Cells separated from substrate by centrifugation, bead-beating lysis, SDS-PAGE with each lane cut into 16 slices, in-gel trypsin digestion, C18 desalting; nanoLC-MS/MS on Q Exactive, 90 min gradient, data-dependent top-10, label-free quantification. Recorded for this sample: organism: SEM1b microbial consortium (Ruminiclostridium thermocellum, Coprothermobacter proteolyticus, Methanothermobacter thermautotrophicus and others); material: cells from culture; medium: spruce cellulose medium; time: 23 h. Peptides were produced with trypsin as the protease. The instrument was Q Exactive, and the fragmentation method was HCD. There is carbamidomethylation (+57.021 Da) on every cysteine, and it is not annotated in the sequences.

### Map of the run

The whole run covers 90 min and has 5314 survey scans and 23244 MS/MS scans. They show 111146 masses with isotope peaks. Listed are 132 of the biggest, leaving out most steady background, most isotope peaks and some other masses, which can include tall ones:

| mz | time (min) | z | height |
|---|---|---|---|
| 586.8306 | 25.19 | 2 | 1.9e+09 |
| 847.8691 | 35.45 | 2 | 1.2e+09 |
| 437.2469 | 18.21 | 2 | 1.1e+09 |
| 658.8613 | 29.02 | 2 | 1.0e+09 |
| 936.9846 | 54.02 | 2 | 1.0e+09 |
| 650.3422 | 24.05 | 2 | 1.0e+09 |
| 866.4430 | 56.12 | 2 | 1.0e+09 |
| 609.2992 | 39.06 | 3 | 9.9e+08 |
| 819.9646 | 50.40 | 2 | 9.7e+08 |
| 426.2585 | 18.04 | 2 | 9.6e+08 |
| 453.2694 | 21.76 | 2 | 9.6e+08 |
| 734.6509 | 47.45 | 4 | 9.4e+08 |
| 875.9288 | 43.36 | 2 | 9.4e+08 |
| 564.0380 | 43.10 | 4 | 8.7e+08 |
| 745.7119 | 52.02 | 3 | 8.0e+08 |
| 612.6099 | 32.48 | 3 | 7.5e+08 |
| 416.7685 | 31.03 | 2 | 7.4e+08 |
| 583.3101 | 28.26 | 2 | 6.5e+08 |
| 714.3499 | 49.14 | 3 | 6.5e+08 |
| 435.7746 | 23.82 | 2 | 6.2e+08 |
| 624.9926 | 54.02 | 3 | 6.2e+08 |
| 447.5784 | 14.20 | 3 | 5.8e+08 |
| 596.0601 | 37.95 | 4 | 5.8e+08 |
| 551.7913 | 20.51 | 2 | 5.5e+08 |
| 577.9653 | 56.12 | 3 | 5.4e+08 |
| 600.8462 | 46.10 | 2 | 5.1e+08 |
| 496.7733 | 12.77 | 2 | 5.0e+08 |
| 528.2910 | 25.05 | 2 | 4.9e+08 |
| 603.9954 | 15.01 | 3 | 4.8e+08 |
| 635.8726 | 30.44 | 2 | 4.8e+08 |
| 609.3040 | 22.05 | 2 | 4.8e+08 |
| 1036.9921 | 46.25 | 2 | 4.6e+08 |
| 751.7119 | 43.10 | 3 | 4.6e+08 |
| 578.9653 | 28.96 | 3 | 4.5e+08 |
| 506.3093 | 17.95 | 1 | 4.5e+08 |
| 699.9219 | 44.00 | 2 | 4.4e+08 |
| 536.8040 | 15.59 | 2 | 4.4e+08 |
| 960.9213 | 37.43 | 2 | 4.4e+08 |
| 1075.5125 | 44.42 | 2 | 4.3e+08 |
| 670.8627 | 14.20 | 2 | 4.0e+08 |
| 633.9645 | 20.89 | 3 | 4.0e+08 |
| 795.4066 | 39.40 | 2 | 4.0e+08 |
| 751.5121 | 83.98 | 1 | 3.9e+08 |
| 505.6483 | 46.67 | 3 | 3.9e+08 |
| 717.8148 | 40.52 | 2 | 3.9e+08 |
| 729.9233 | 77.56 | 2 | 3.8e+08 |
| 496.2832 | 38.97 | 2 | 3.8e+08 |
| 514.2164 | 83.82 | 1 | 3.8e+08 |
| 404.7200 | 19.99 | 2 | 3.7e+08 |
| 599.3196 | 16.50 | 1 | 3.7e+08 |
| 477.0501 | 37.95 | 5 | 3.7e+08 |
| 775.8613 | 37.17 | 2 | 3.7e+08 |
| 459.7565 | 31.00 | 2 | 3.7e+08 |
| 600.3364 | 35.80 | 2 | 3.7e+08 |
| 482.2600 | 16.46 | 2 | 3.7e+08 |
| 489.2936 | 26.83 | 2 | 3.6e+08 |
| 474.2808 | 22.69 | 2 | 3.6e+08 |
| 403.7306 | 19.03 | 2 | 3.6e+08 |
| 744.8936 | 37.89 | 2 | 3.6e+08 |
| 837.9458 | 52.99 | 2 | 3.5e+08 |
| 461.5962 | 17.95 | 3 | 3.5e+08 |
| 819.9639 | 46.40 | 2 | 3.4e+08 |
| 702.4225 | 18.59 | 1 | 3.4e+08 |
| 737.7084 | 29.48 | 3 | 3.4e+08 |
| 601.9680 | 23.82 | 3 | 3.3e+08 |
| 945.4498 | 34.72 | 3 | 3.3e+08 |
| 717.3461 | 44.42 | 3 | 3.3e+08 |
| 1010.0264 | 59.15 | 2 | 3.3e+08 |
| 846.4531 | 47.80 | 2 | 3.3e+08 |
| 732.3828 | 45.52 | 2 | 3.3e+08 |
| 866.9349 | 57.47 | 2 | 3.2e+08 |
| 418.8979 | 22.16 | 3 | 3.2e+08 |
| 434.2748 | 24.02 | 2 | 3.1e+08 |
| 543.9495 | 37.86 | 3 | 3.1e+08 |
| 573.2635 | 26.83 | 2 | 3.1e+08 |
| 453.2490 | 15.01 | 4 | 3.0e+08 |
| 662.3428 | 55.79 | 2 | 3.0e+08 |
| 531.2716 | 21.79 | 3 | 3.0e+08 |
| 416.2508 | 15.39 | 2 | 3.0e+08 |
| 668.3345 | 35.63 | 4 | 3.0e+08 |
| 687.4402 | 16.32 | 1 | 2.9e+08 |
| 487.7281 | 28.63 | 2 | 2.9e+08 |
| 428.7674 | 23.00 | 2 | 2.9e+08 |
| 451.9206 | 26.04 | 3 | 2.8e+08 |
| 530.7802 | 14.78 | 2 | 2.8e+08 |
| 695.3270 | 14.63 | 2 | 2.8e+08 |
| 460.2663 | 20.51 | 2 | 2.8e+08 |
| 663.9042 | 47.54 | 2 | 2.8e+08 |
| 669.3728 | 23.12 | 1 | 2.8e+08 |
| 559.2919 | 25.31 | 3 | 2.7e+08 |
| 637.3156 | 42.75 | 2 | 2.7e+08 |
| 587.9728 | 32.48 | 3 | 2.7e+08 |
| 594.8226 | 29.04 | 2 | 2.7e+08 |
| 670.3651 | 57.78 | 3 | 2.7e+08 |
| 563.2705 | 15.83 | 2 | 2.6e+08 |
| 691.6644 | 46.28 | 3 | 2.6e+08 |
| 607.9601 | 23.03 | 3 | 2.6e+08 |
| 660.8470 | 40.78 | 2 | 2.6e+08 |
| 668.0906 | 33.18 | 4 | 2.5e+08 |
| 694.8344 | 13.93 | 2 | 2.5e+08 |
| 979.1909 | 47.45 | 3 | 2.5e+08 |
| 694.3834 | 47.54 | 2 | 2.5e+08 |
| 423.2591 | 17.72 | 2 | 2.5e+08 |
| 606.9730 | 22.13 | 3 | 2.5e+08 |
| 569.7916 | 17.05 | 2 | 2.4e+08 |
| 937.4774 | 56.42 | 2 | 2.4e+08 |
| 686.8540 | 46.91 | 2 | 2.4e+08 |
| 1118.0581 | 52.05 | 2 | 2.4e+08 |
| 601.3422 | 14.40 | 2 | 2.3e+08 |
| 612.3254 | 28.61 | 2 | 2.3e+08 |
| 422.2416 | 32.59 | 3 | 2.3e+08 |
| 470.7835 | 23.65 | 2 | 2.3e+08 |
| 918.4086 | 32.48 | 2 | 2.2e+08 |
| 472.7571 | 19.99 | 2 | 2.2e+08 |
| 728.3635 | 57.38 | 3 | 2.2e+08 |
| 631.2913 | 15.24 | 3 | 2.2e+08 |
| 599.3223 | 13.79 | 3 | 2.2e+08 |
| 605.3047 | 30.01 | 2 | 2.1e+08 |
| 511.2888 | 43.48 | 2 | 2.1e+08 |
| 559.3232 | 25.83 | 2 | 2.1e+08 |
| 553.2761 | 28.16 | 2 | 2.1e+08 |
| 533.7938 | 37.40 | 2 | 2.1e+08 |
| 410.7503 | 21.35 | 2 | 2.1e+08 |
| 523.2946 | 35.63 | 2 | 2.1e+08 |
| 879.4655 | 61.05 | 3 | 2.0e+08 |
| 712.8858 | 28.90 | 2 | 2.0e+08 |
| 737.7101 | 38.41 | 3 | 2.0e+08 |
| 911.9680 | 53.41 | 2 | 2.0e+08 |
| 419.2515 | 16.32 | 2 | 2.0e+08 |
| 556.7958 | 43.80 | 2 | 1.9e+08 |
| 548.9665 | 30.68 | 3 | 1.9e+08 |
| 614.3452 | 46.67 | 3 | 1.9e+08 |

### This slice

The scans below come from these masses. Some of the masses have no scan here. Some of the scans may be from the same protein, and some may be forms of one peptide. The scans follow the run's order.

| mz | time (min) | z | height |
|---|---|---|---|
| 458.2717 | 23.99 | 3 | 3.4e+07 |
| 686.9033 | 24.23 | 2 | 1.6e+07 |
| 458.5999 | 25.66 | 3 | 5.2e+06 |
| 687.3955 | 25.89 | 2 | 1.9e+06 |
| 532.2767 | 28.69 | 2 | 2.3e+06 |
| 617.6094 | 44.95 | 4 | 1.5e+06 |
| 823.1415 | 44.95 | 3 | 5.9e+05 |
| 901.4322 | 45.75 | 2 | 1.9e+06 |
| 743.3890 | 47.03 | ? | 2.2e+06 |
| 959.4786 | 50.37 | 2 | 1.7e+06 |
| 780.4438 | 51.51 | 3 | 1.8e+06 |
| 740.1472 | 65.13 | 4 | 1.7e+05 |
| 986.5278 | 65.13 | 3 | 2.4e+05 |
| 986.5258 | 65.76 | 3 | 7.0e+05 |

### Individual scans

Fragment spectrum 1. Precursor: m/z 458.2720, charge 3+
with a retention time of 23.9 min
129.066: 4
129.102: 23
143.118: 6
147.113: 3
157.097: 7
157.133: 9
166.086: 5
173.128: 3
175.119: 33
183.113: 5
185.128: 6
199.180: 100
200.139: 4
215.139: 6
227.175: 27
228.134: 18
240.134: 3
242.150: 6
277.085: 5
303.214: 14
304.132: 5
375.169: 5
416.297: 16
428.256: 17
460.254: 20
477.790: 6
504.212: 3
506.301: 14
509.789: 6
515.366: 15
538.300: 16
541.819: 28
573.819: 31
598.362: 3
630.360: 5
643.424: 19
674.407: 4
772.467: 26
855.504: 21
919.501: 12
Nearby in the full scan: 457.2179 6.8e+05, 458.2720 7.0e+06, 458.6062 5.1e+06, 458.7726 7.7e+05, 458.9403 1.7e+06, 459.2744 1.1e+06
Top hit: LLAGVM(ox)EQVIKR
Estimated probability: 99%
Protein: Glutamate dehydrogenase (Cthe_0374, A3DCD3, Acetivibrio thermocellus)
Ion assignments:
129.066: 4 internal AG
129.102: 23 internal GV-CO
143.118: 6 ?
147.113: 3 ?
157.097: 7 internal GV
157.133: 9 internal LA-CO
166.086: 5 ?
173.128: 3 ?
175.119: 33 y1
183.113: 5 ?
185.128: 6 internal LA
199.180: 100 a2
200.139: 4 y3-NH3²⁺
215.139: 6 ?
227.175: 27 b2
228.134: 18 internal QV
240.134: 3 ?
242.150: 6 internal LAG
277.085: 5 internal M(ox)E
303.214: 14 y2
304.132: 5 internal GVM(ox)
375.169: 5 internal AGVM(ox)
416.297: 16 y3
428.256: 17 y7-CH4SO²⁺
460.254: 20 y7²⁺
477.790: 6 y8-CH4SO²⁺
504.212: 3 internal VM(ox)EQ
506.301: 14 y9-CH4SO²⁺
509.789: 6 y8²⁺
515.366: 15 y4
538.300: 16 y9²⁺
541.819: 28 y10-CH4SO²⁺
573.819: 31 y10²⁺
598.362: 3 y11-CH4SO²⁺
630.360: 5 y11²⁺
643.424: 19 y5
674.407: 4 ?
772.467: 26 y6
855.504: 21 y7-CH4SO
919.501: 12 y7

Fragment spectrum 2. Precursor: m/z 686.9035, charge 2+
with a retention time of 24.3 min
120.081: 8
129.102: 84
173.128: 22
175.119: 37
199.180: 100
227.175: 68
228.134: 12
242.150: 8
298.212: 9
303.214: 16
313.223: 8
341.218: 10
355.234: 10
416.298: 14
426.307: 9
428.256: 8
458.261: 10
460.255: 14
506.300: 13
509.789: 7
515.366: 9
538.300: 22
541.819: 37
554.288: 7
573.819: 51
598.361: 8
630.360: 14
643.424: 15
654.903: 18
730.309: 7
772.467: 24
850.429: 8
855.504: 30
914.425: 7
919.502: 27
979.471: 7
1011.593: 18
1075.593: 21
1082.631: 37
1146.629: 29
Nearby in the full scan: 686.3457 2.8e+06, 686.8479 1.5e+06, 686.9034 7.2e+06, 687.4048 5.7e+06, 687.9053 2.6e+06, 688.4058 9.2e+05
Same neutral mass as scan 1, at another charge and at about the same time. The peaks in common include scan 1's y5, y6, y7, y7²⁺, y8²⁺, y9²⁺, y10²⁺ and y11²⁺.
Top hit: LLAGVM(ox)EQVIKR
Estimated probability: 99%
Protein: Glutamate dehydrogenase (Cthe_0374, A3DCD3, Acetivibrio thermocellus)
Ion assignments:
120.081: 8 ?
129.102: 84 ?
173.128: 22 ?
175.119: 37 y1
199.180: 100 a2
227.175: 68 b2
228.134: 12 internal QV
242.150: 8 internal LAG
298.212: 9 b3
303.214: 16 y2
313.223: 8 ?
341.218: 10 internal QVI
355.234: 10 b4
416.298: 14 y3
426.307: 9 ?
428.256: 8 y7-CH4SO²⁺
458.261: 10 ?
460.255: 14 y7²⁺
506.300: 13 y9-CH4SO²⁺
509.789: 7 y8²⁺
515.366: 9 y4
538.300: 22 y9²⁺
541.819: 37 y10-CH4SO²⁺
554.288: 7 ?
573.819: 51 y10²⁺
598.361: 8 y11-CH4SO²⁺
630.360: 14 y11²⁺
643.424: 15 y5
654.903: 18 p-CH4SO²⁺
730.309: 7 ?
772.467: 24 y6
850.429: 8 ?
855.504: 30 y7-CH4SO
914.425: 7 ?
919.502: 27 y7
979.471: 7 ?
1011.593: 18 y9-CH4SO
1075.593: 21 y9
1082.631: 37 y10-CH4SO
1146.629: 29 y10

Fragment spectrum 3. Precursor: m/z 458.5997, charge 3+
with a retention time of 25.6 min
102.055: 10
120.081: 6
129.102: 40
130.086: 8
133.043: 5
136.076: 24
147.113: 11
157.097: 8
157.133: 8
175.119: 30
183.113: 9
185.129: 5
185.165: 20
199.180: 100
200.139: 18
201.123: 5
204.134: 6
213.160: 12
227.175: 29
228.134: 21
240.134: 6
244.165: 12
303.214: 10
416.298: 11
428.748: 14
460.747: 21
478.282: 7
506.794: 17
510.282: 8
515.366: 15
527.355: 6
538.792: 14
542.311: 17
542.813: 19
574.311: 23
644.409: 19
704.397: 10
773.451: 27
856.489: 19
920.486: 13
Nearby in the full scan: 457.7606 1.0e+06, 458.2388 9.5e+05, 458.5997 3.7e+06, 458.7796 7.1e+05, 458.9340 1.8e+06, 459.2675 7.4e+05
Relative to scan 1, this peptide measures about 0.98 Da heavier. Recurring here: scan 1's b2, y1, y2, y3 and y4. Moved by the same mass, divided by the ion's charge: that scan's y5 to 644.41, y6 to 773.45, y7 to 920.49, y7²⁺ to 460.75, y8²⁺ to 510.28.
Top hit: LLAGVM(ox)EQ(deam)VIKR
Estimated probability: 99%
Protein: Glutamate dehydrogenase (Cthe_0374, A3DCD3, Acetivibrio thermocellus)
Ion assignments:
102.055: 10 Imm-E
120.081: 6 ?
129.102: 40 internal GV-CO
130.086: 8 ?
133.043: 5 ?
136.076: 24 ?
147.113: 11 ?
157.097: 8 internal GV
157.133: 8 internal LA-CO
175.119: 30 y1
183.113: 9 ?
185.129: 5 internal LA
185.165: 20 internal VI-CO
199.180: 100 a2
200.139: 18 y3-NH3²⁺
201.123: 5 ?
204.134: 6 ?
213.160: 12 internal VI
227.175: 29 b2
228.134: 21 internal AGV
240.134: 6 ?
244.165: 12 ?
303.214: 10 y2
416.298: 11 y3
428.748: 14 y7-CH4SO²⁺
460.747: 21 y7²⁺
478.282: 7 y8-CH4SO²⁺
506.794: 17 y9-CH4SO²⁺
510.282: 8 y8²⁺
515.366: 15 y4
527.355: 6 ?
538.792: 14 y9²⁺
542.311: 17 y10-CH4SO²⁺
542.813: 19 y10-CH4SO²⁺ M+1
574.311: 23 y10²⁺
644.409: 19 y5
704.397: 10 ?
773.451: 27 y6
856.489: 19 y7-CH4SO
920.486: 13 y7

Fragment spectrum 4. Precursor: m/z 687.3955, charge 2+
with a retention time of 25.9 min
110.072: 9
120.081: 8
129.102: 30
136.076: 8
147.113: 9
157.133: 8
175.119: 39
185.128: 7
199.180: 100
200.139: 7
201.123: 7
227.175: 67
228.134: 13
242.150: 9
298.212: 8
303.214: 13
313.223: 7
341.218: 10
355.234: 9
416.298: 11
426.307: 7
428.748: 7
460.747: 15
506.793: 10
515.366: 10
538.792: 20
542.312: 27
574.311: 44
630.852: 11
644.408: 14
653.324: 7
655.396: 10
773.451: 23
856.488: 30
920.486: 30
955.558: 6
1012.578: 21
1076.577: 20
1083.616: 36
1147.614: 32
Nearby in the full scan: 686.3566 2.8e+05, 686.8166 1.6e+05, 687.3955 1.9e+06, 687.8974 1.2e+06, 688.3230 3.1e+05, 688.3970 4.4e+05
The same neutral mass as scan 3, at another charge and at about the same time. Shared peaks include that scan's y3, y4, y5, y6, y7, y7²⁺, y9²⁺ and y10²⁺.
Top hit: LLAGVM(ox)EQ(deam)VIKR
Estimated probability: 99%
Protein: Glutamate dehydrogenase (Cthe_0374, A3DCD3, Acetivibrio thermocellus)
Ion assignments:
110.072: 9 ?
120.081: 8 ?
129.102: 30 ?
136.076: 8 ?
147.113: 9 ?
157.133: 8 internal LA-CO
175.119: 39 y1
185.128: 7 internal LA
199.180: 100 a2
200.139: 7 ?
201.123: 7 ?
227.175: 67 b2
228.134: 13 internal AGV
242.150: 9 internal LAG
298.212: 8 b3
303.214: 13 y2
313.223: 7 ?
341.218: 10 internal LAGV
355.234: 9 b4
416.298: 11 y3
426.307: 7 ?
428.748: 7 y7-CH4SO²⁺
460.747: 15 y7²⁺
506.793: 10 y9-CH4SO²⁺
515.366: 10 y4
538.792: 20 y9²⁺
542.312: 27 y10-CH4SO²⁺
574.311: 44 y10²⁺
630.852: 11 y11²⁺
644.408: 14 y5
653.324: 7 ?
655.396: 10 p-CH4SO²⁺
773.451: 23 y6
856.488: 30 y7-CH4SO
920.486: 30 y7
955.558: 6 y8-CH4SO
1012.578: 21 y9-CH4SO
1076.577: 20 y9
1083.616: 36 y10-CH4SO
1147.614: 32 y10

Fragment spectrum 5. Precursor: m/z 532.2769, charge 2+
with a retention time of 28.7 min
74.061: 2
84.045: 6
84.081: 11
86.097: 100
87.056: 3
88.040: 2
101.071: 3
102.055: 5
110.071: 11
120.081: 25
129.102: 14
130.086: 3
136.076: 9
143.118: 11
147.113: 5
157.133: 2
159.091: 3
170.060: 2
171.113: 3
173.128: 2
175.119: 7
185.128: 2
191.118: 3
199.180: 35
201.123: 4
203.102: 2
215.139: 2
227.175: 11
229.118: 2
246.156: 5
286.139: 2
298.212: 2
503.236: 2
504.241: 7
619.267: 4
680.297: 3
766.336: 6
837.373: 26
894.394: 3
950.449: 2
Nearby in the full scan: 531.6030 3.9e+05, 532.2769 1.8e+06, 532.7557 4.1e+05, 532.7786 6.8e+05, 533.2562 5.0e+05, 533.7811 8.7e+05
Top hit: LIAFDEEAR
Estimated probability: 99%
Protein: Chaperonin GroEL (groEL, B5Y894, Coprothermobacter proteolyticus)
Ion assignments:
74.061: 2 ?
84.045: 6 Imm-E-H2O
84.081: 11 ?
86.097: 100 Imm-L/I
87.056: 3 ?
88.040: 2 Imm-D
101.071: 3 ?
102.055: 5 Imm-E
110.071: 11 ?
120.081: 25 Imm-F
129.102: 14 ?
130.086: 3 ?
136.076: 9 ?
143.118: 11 ?
147.113: 5 ?
157.133: 2 internal IA-CO
159.091: 3 ?
170.060: 2 ?
171.113: 3 ?
173.128: 2 ?
175.119: 7 y1
185.128: 2 internal IA
191.118: 3 ?
199.180: 35 a2
201.123: 4 ?
203.102: 2 ?
215.139: 2 ?
227.175: 11 b2
229.118: 2 ?
246.156: 5 y2
286.139: 2 ?
298.212: 2 b3
503.236: 2 ?
504.241: 7 y4
619.267: 4 y5
680.297: 3 ?
766.336: 6 y6
837.373: 26 y7
894.394: 3 ?
950.449: 2 y8

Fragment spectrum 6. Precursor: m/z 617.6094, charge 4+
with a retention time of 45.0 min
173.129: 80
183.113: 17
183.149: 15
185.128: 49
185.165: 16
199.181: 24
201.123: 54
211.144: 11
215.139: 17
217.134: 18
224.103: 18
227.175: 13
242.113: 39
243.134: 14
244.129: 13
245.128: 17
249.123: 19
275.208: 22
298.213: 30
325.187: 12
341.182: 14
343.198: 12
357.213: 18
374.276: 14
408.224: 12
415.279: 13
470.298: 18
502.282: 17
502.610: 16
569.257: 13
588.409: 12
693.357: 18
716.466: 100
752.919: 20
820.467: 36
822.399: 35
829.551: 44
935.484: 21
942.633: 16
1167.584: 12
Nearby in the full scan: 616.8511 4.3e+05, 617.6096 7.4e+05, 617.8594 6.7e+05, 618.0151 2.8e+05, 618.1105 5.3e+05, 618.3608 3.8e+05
Top hit: ASTVLDKLPLENDELIGATIVKK
Estimated probability: 90%
Protein: Chaperonin GroEL (groEL, B5Y894, Coprothermobacter proteolyticus)
Ion assignments:
173.129: 80 ?
183.113: 17 ?
183.149: 15 ?
185.128: 49 ?
185.165: 16 ?
199.181: 24 ?
201.123: 54 ?
211.144: 11 ?
215.139: 17 ?
217.134: 18 ?
224.103: 18 ?
227.175: 13 ?
242.113: 39 b3-H2O
243.134: 14 ?
244.129: 13 ?
245.128: 17 ?
249.123: 19 ?
275.208: 22 y2
298.213: 30 ?
325.187: 12 ?
341.182: 14 b4-H2O
343.198: 12 internal IGAT
357.213: 18 internal LDK
374.276: 14 y3
408.224: 12 ?
415.279: 13 y8²⁺
470.298: 18 internal LDKL
502.282: 17 ?
502.610: 16 ?
569.257: 13 internal PLEND
588.409: 12 y5
693.357: 18 ?
716.466: 100 y7
752.919: 20 ?
820.467: 36 y15²⁺
822.399: 35 ?
829.551: 44 y8
935.484: 21 ?
942.633: 16 y9
1167.584: 12 ?

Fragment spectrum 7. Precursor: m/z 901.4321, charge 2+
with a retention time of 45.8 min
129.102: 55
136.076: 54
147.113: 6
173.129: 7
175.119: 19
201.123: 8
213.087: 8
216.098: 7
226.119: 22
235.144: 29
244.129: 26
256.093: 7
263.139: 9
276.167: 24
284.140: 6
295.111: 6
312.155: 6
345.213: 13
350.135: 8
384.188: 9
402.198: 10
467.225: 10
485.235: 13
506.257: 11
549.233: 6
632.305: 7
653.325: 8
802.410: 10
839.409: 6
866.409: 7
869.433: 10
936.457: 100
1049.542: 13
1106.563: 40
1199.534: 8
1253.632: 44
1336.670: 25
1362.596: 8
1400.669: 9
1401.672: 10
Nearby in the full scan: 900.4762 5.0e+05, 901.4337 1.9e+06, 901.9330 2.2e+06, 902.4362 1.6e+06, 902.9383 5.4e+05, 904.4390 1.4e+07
Top hit: no peptide assigned

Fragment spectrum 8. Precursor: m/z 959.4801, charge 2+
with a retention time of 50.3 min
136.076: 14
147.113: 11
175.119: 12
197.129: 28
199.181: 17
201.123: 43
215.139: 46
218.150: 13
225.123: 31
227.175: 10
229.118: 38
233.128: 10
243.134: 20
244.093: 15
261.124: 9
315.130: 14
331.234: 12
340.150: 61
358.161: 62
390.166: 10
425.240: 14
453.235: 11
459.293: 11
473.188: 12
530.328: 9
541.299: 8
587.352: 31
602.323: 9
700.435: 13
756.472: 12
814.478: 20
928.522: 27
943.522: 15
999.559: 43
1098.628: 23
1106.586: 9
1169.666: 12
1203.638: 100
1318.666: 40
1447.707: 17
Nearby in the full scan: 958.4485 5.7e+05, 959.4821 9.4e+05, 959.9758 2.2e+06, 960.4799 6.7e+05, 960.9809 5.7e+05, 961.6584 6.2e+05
Top hit: EIDLEDPYENLGAQLAK
Estimated probability: 99%
Protein: Chaperonin GroEL (groEL, B5Y894, Coprothermobacter proteolyticus)
Ion assignments:
136.076: 14 Imm-Y
147.113: 11 y1
175.119: 12 ?
197.129: 28 ?
199.181: 17 ?
201.123: 43 y2-NH3
215.139: 46 a2
218.150: 13 y2
225.123: 31 b2-H2O
227.175: 10 ?
229.118: 38 internal ID
233.128: 10 internal PY-CO
243.134: 20 b2
244.093: 15 internal EN
261.124: 9 internal PY
315.130: 14 ?
331.234: 12 y3
340.150: 61 b3-H2O
358.161: 62 b3
390.166: 10 internal PYE
425.240: 14 ?
453.235: 11 b4-H2O
459.293: 11 y4
473.188: 12 internal DLED
530.328: 9 y5
541.299: 8 ?
587.352: 31 y6
602.323: 9 y11²⁺
700.435: 13 y7
756.472: 12 ?
814.478: 20 y8
928.522: 27 ?
943.522: 15 y9
999.559: 43 ?
1098.628: 23 ?
1106.586: 9 y10
1169.666: 12 ?
1203.638: 100 y11
1318.666: 40 y12
1447.707: 17 y13

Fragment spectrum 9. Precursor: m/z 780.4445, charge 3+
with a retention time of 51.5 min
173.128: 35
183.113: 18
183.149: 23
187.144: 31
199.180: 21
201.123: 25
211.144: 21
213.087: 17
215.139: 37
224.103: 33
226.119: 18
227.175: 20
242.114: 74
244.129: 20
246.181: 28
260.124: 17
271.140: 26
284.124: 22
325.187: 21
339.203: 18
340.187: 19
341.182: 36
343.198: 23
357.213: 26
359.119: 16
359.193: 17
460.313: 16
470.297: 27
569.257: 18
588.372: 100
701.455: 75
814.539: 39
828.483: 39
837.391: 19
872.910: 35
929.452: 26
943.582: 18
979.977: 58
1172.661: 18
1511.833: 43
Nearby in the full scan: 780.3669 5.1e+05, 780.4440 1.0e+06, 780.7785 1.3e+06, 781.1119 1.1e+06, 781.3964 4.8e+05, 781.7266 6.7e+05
Relative to scan 6, the neutral mass is about 128.10 Da lighter. Shifted by that mass: that scan's y3 to 246.18 (y2 here), y5 to 460.31 (y4 here), y7 to 588.37 (y6 here), y8 to 701.46 (y7 here), y9 to 814.54 (y8 here).
Top hit: ASTVLDKLPLENDELIGATIVK
Estimated probability: 90%
Protein: Chaperonin GroEL (groEL, B5Y894, Coprothermobacter proteolyticus)
Ion assignments:
173.128: 35 internal TV-CO
183.113: 18 internal TV-H2O
183.149: 23 internal LP-CO
187.144: 31 internal TI-CO
199.180: 21 internal LI-CO
201.123: 25 internal TV
211.144: 21 internal LP
213.087: 17 ?
215.139: 37 internal TI
224.103: 33 ?
226.119: 18 ?
227.175: 20 internal LI
242.114: 74 b3-H2O
244.129: 20 internal DK
246.181: 28 y2
260.124: 17 b3
271.140: 26 ?
284.124: 22 ?
325.187: 21 ?
339.203: 18 ?
340.187: 19 internal PLE
341.182: 36 b4-H2O
343.198: 23 internal IGAT
357.213: 26 internal LDK
359.119: 16 internal END
359.193: 17 b4
460.313: 16 y4
470.297: 27 internal LDKL
569.257: 18 internal PLEND
588.372: 100 y6
701.455: 75 y7
814.539: 39 y8
828.483: 39 b8
837.391: 19 ?
872.910: 35 ?
929.452: 26 ?
943.582: 18 y9
979.977: 58 ?
1172.661: 18 y11
1511.833: 43 y14

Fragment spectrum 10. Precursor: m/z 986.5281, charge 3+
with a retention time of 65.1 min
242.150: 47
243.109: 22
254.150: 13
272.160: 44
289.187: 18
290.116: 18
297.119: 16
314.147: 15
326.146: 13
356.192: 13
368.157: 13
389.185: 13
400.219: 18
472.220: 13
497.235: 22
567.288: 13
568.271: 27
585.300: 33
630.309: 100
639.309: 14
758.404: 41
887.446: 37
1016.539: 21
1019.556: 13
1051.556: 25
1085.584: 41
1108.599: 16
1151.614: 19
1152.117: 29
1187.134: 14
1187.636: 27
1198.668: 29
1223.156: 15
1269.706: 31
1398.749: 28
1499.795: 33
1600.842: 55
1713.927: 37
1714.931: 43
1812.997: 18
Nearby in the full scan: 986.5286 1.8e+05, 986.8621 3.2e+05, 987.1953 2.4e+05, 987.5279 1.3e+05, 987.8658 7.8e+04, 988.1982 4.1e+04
Top hit: SALQNAASIAAM(ox)VLTTEALVVEKPEQEK
Estimated probability: 99%
Protein: Chaperonin GroEL (groEL, B5Y894, Coprothermobacter proteolyticus)
Ion assignments:
242.150: 47 internal LQ
243.109: 22 internal QN
254.150: 13 b3-H2O
272.160: 44 b3
289.187: 18 ?
290.116: 18 internal AAM(ox)
297.119: 16 ?
314.147: 15 internal QNA
326.146: 13 ?
356.192: 13 internal LQN
368.157: 13 ?
389.185: 13 internal AAM(ox)V
400.219: 18 b4
472.220: 13 ?
497.235: 22 b5-NH3
567.288: 13 b6-H2O
568.271: 27 b6-NH3
585.300: 33 b6
630.309: 100 y5
639.309: 14 b7-NH3
758.404: 41 y6
887.446: 37 y7
1016.539: 21 ?
1019.556: 13 y19-CH4SO²⁺
1051.556: 25 y19²⁺
1085.584: 41 y9
1108.599: 16 ?
1151.614: 19 y21²⁺
1152.117: 29 y21²⁺ M+1
1187.134: 14 y22²⁺
1187.636: 27 y22²⁺ M+1
1198.668: 29 y10
1223.156: 15 ?
1269.706: 31 y11
1398.749: 28 y12
1499.795: 33 y13
1600.842: 55 y14
1713.927: 37 y15
1714.931: 43 y15 M+1
1812.997: 18 y16

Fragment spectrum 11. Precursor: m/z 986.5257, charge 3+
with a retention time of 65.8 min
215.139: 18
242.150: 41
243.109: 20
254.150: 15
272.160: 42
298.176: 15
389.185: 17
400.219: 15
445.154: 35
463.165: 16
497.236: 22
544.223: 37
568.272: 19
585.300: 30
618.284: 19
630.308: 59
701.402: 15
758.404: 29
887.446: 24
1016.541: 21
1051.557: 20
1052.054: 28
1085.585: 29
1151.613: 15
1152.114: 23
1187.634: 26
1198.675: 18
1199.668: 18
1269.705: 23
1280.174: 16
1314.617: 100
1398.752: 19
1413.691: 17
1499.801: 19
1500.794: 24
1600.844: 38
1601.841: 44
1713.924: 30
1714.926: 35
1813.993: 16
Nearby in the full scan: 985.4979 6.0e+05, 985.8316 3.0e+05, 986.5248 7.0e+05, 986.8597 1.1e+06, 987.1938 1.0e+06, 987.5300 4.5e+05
The same precursor as scan 10. Shared peaks include scan 10's y10, y11, y12, y13, y14, y15, y19²⁺ and y21²⁺.
Top hit: SALQNAASIAAM(ox)VLTTEALVVEKPEQEK
Estimated probability: 99%
Protein: Chaperonin GroEL (groEL, B5Y894, Coprothermobacter proteolyticus)
Ion assignments:
215.139: 18 internal LT
242.150: 41 internal LQ
243.109: 20 internal QN
254.150: 15 b3-H2O
272.160: 42 b3
298.176: 15 ?
389.185: 17 internal AAM(ox)V
400.219: 15 b4
445.154: 35 ?
463.165: 16 ?
497.236: 22 b5-NH3
544.223: 37 ?
568.272: 19 b6-NH3
585.300: 30 b6
618.284: 19 ?
630.308: 59 y5
701.402: 15 ?
758.404: 29 y6
887.446: 24 y7
1016.541: 21 ?
1051.557: 20 y19²⁺
1052.054: 28 y19²⁺ M+1
1085.585: 29 y9
1151.613: 15 y21²⁺
1152.114: 23 y21²⁺ M+1
1187.634: 26 ?
1198.675: 18 y10
1199.668: 18 y10 M+1
1269.705: 23 y11
1280.174: 16 ?
1314.617: 100 ?
1398.752: 19 y12
1413.691: 17 ?
1499.801: 19 y13
1500.794: 24 y13 M+1
1600.844: 38 y14
1601.841: 44 y14 M+1
1713.924: 30 y15
1714.926: 35 y15 M+1
1813.993: 16 ?

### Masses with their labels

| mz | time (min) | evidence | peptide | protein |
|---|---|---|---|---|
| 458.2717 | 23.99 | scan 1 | LLAGVM(ox)EQVIKR | Glutamate dehydrogenase (A3DCD3) |
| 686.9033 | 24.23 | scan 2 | LLAGVM(ox)EQVIKR | Glutamate dehydrogenase (A3DCD3) |
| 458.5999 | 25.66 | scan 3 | LLAGVM(ox)EQ(deam)VIKR | Glutamate dehydrogenase (A3DCD3) |
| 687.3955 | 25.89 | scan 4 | LLAGVM(ox)EQ(deam)VIKR | Glutamate dehydrogenase (A3DCD3) |
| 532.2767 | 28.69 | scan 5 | LIAFDEEAR | groEL |
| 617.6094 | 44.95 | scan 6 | ASTVLDKLPLENDELIGATIVKK | groEL |
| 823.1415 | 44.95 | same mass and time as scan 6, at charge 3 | ASTVLDKLPLENDELIGATIVKK | groEL |
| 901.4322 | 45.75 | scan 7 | no label | - |
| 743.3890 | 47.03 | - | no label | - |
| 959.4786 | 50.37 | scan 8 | EIDLEDPYENLGAQLAK | groEL |
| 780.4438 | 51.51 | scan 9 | ASTVLDKLPLENDELIGATIVK | groEL |
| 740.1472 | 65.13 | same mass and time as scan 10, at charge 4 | SALQNAASIAAM(ox)VLTTEALVVEKPEQEK | groEL |
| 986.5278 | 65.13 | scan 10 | SALQNAASIAAM(ox)VLTTEALVVEKPEQEK | groEL |
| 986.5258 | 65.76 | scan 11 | SALQNAASIAAM(ox)VLTTEALVVEKPEQEK | groEL |

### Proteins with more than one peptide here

- Scans 5, 6, 8, 9, 10 and 11: 5 peptides of Chaperonin GroEL (groEL, B5Y894, Coprothermobacter proteolyticus). These scans cover residues 5-13, 59-75, 421-443 and 500-527 of its 537 residues.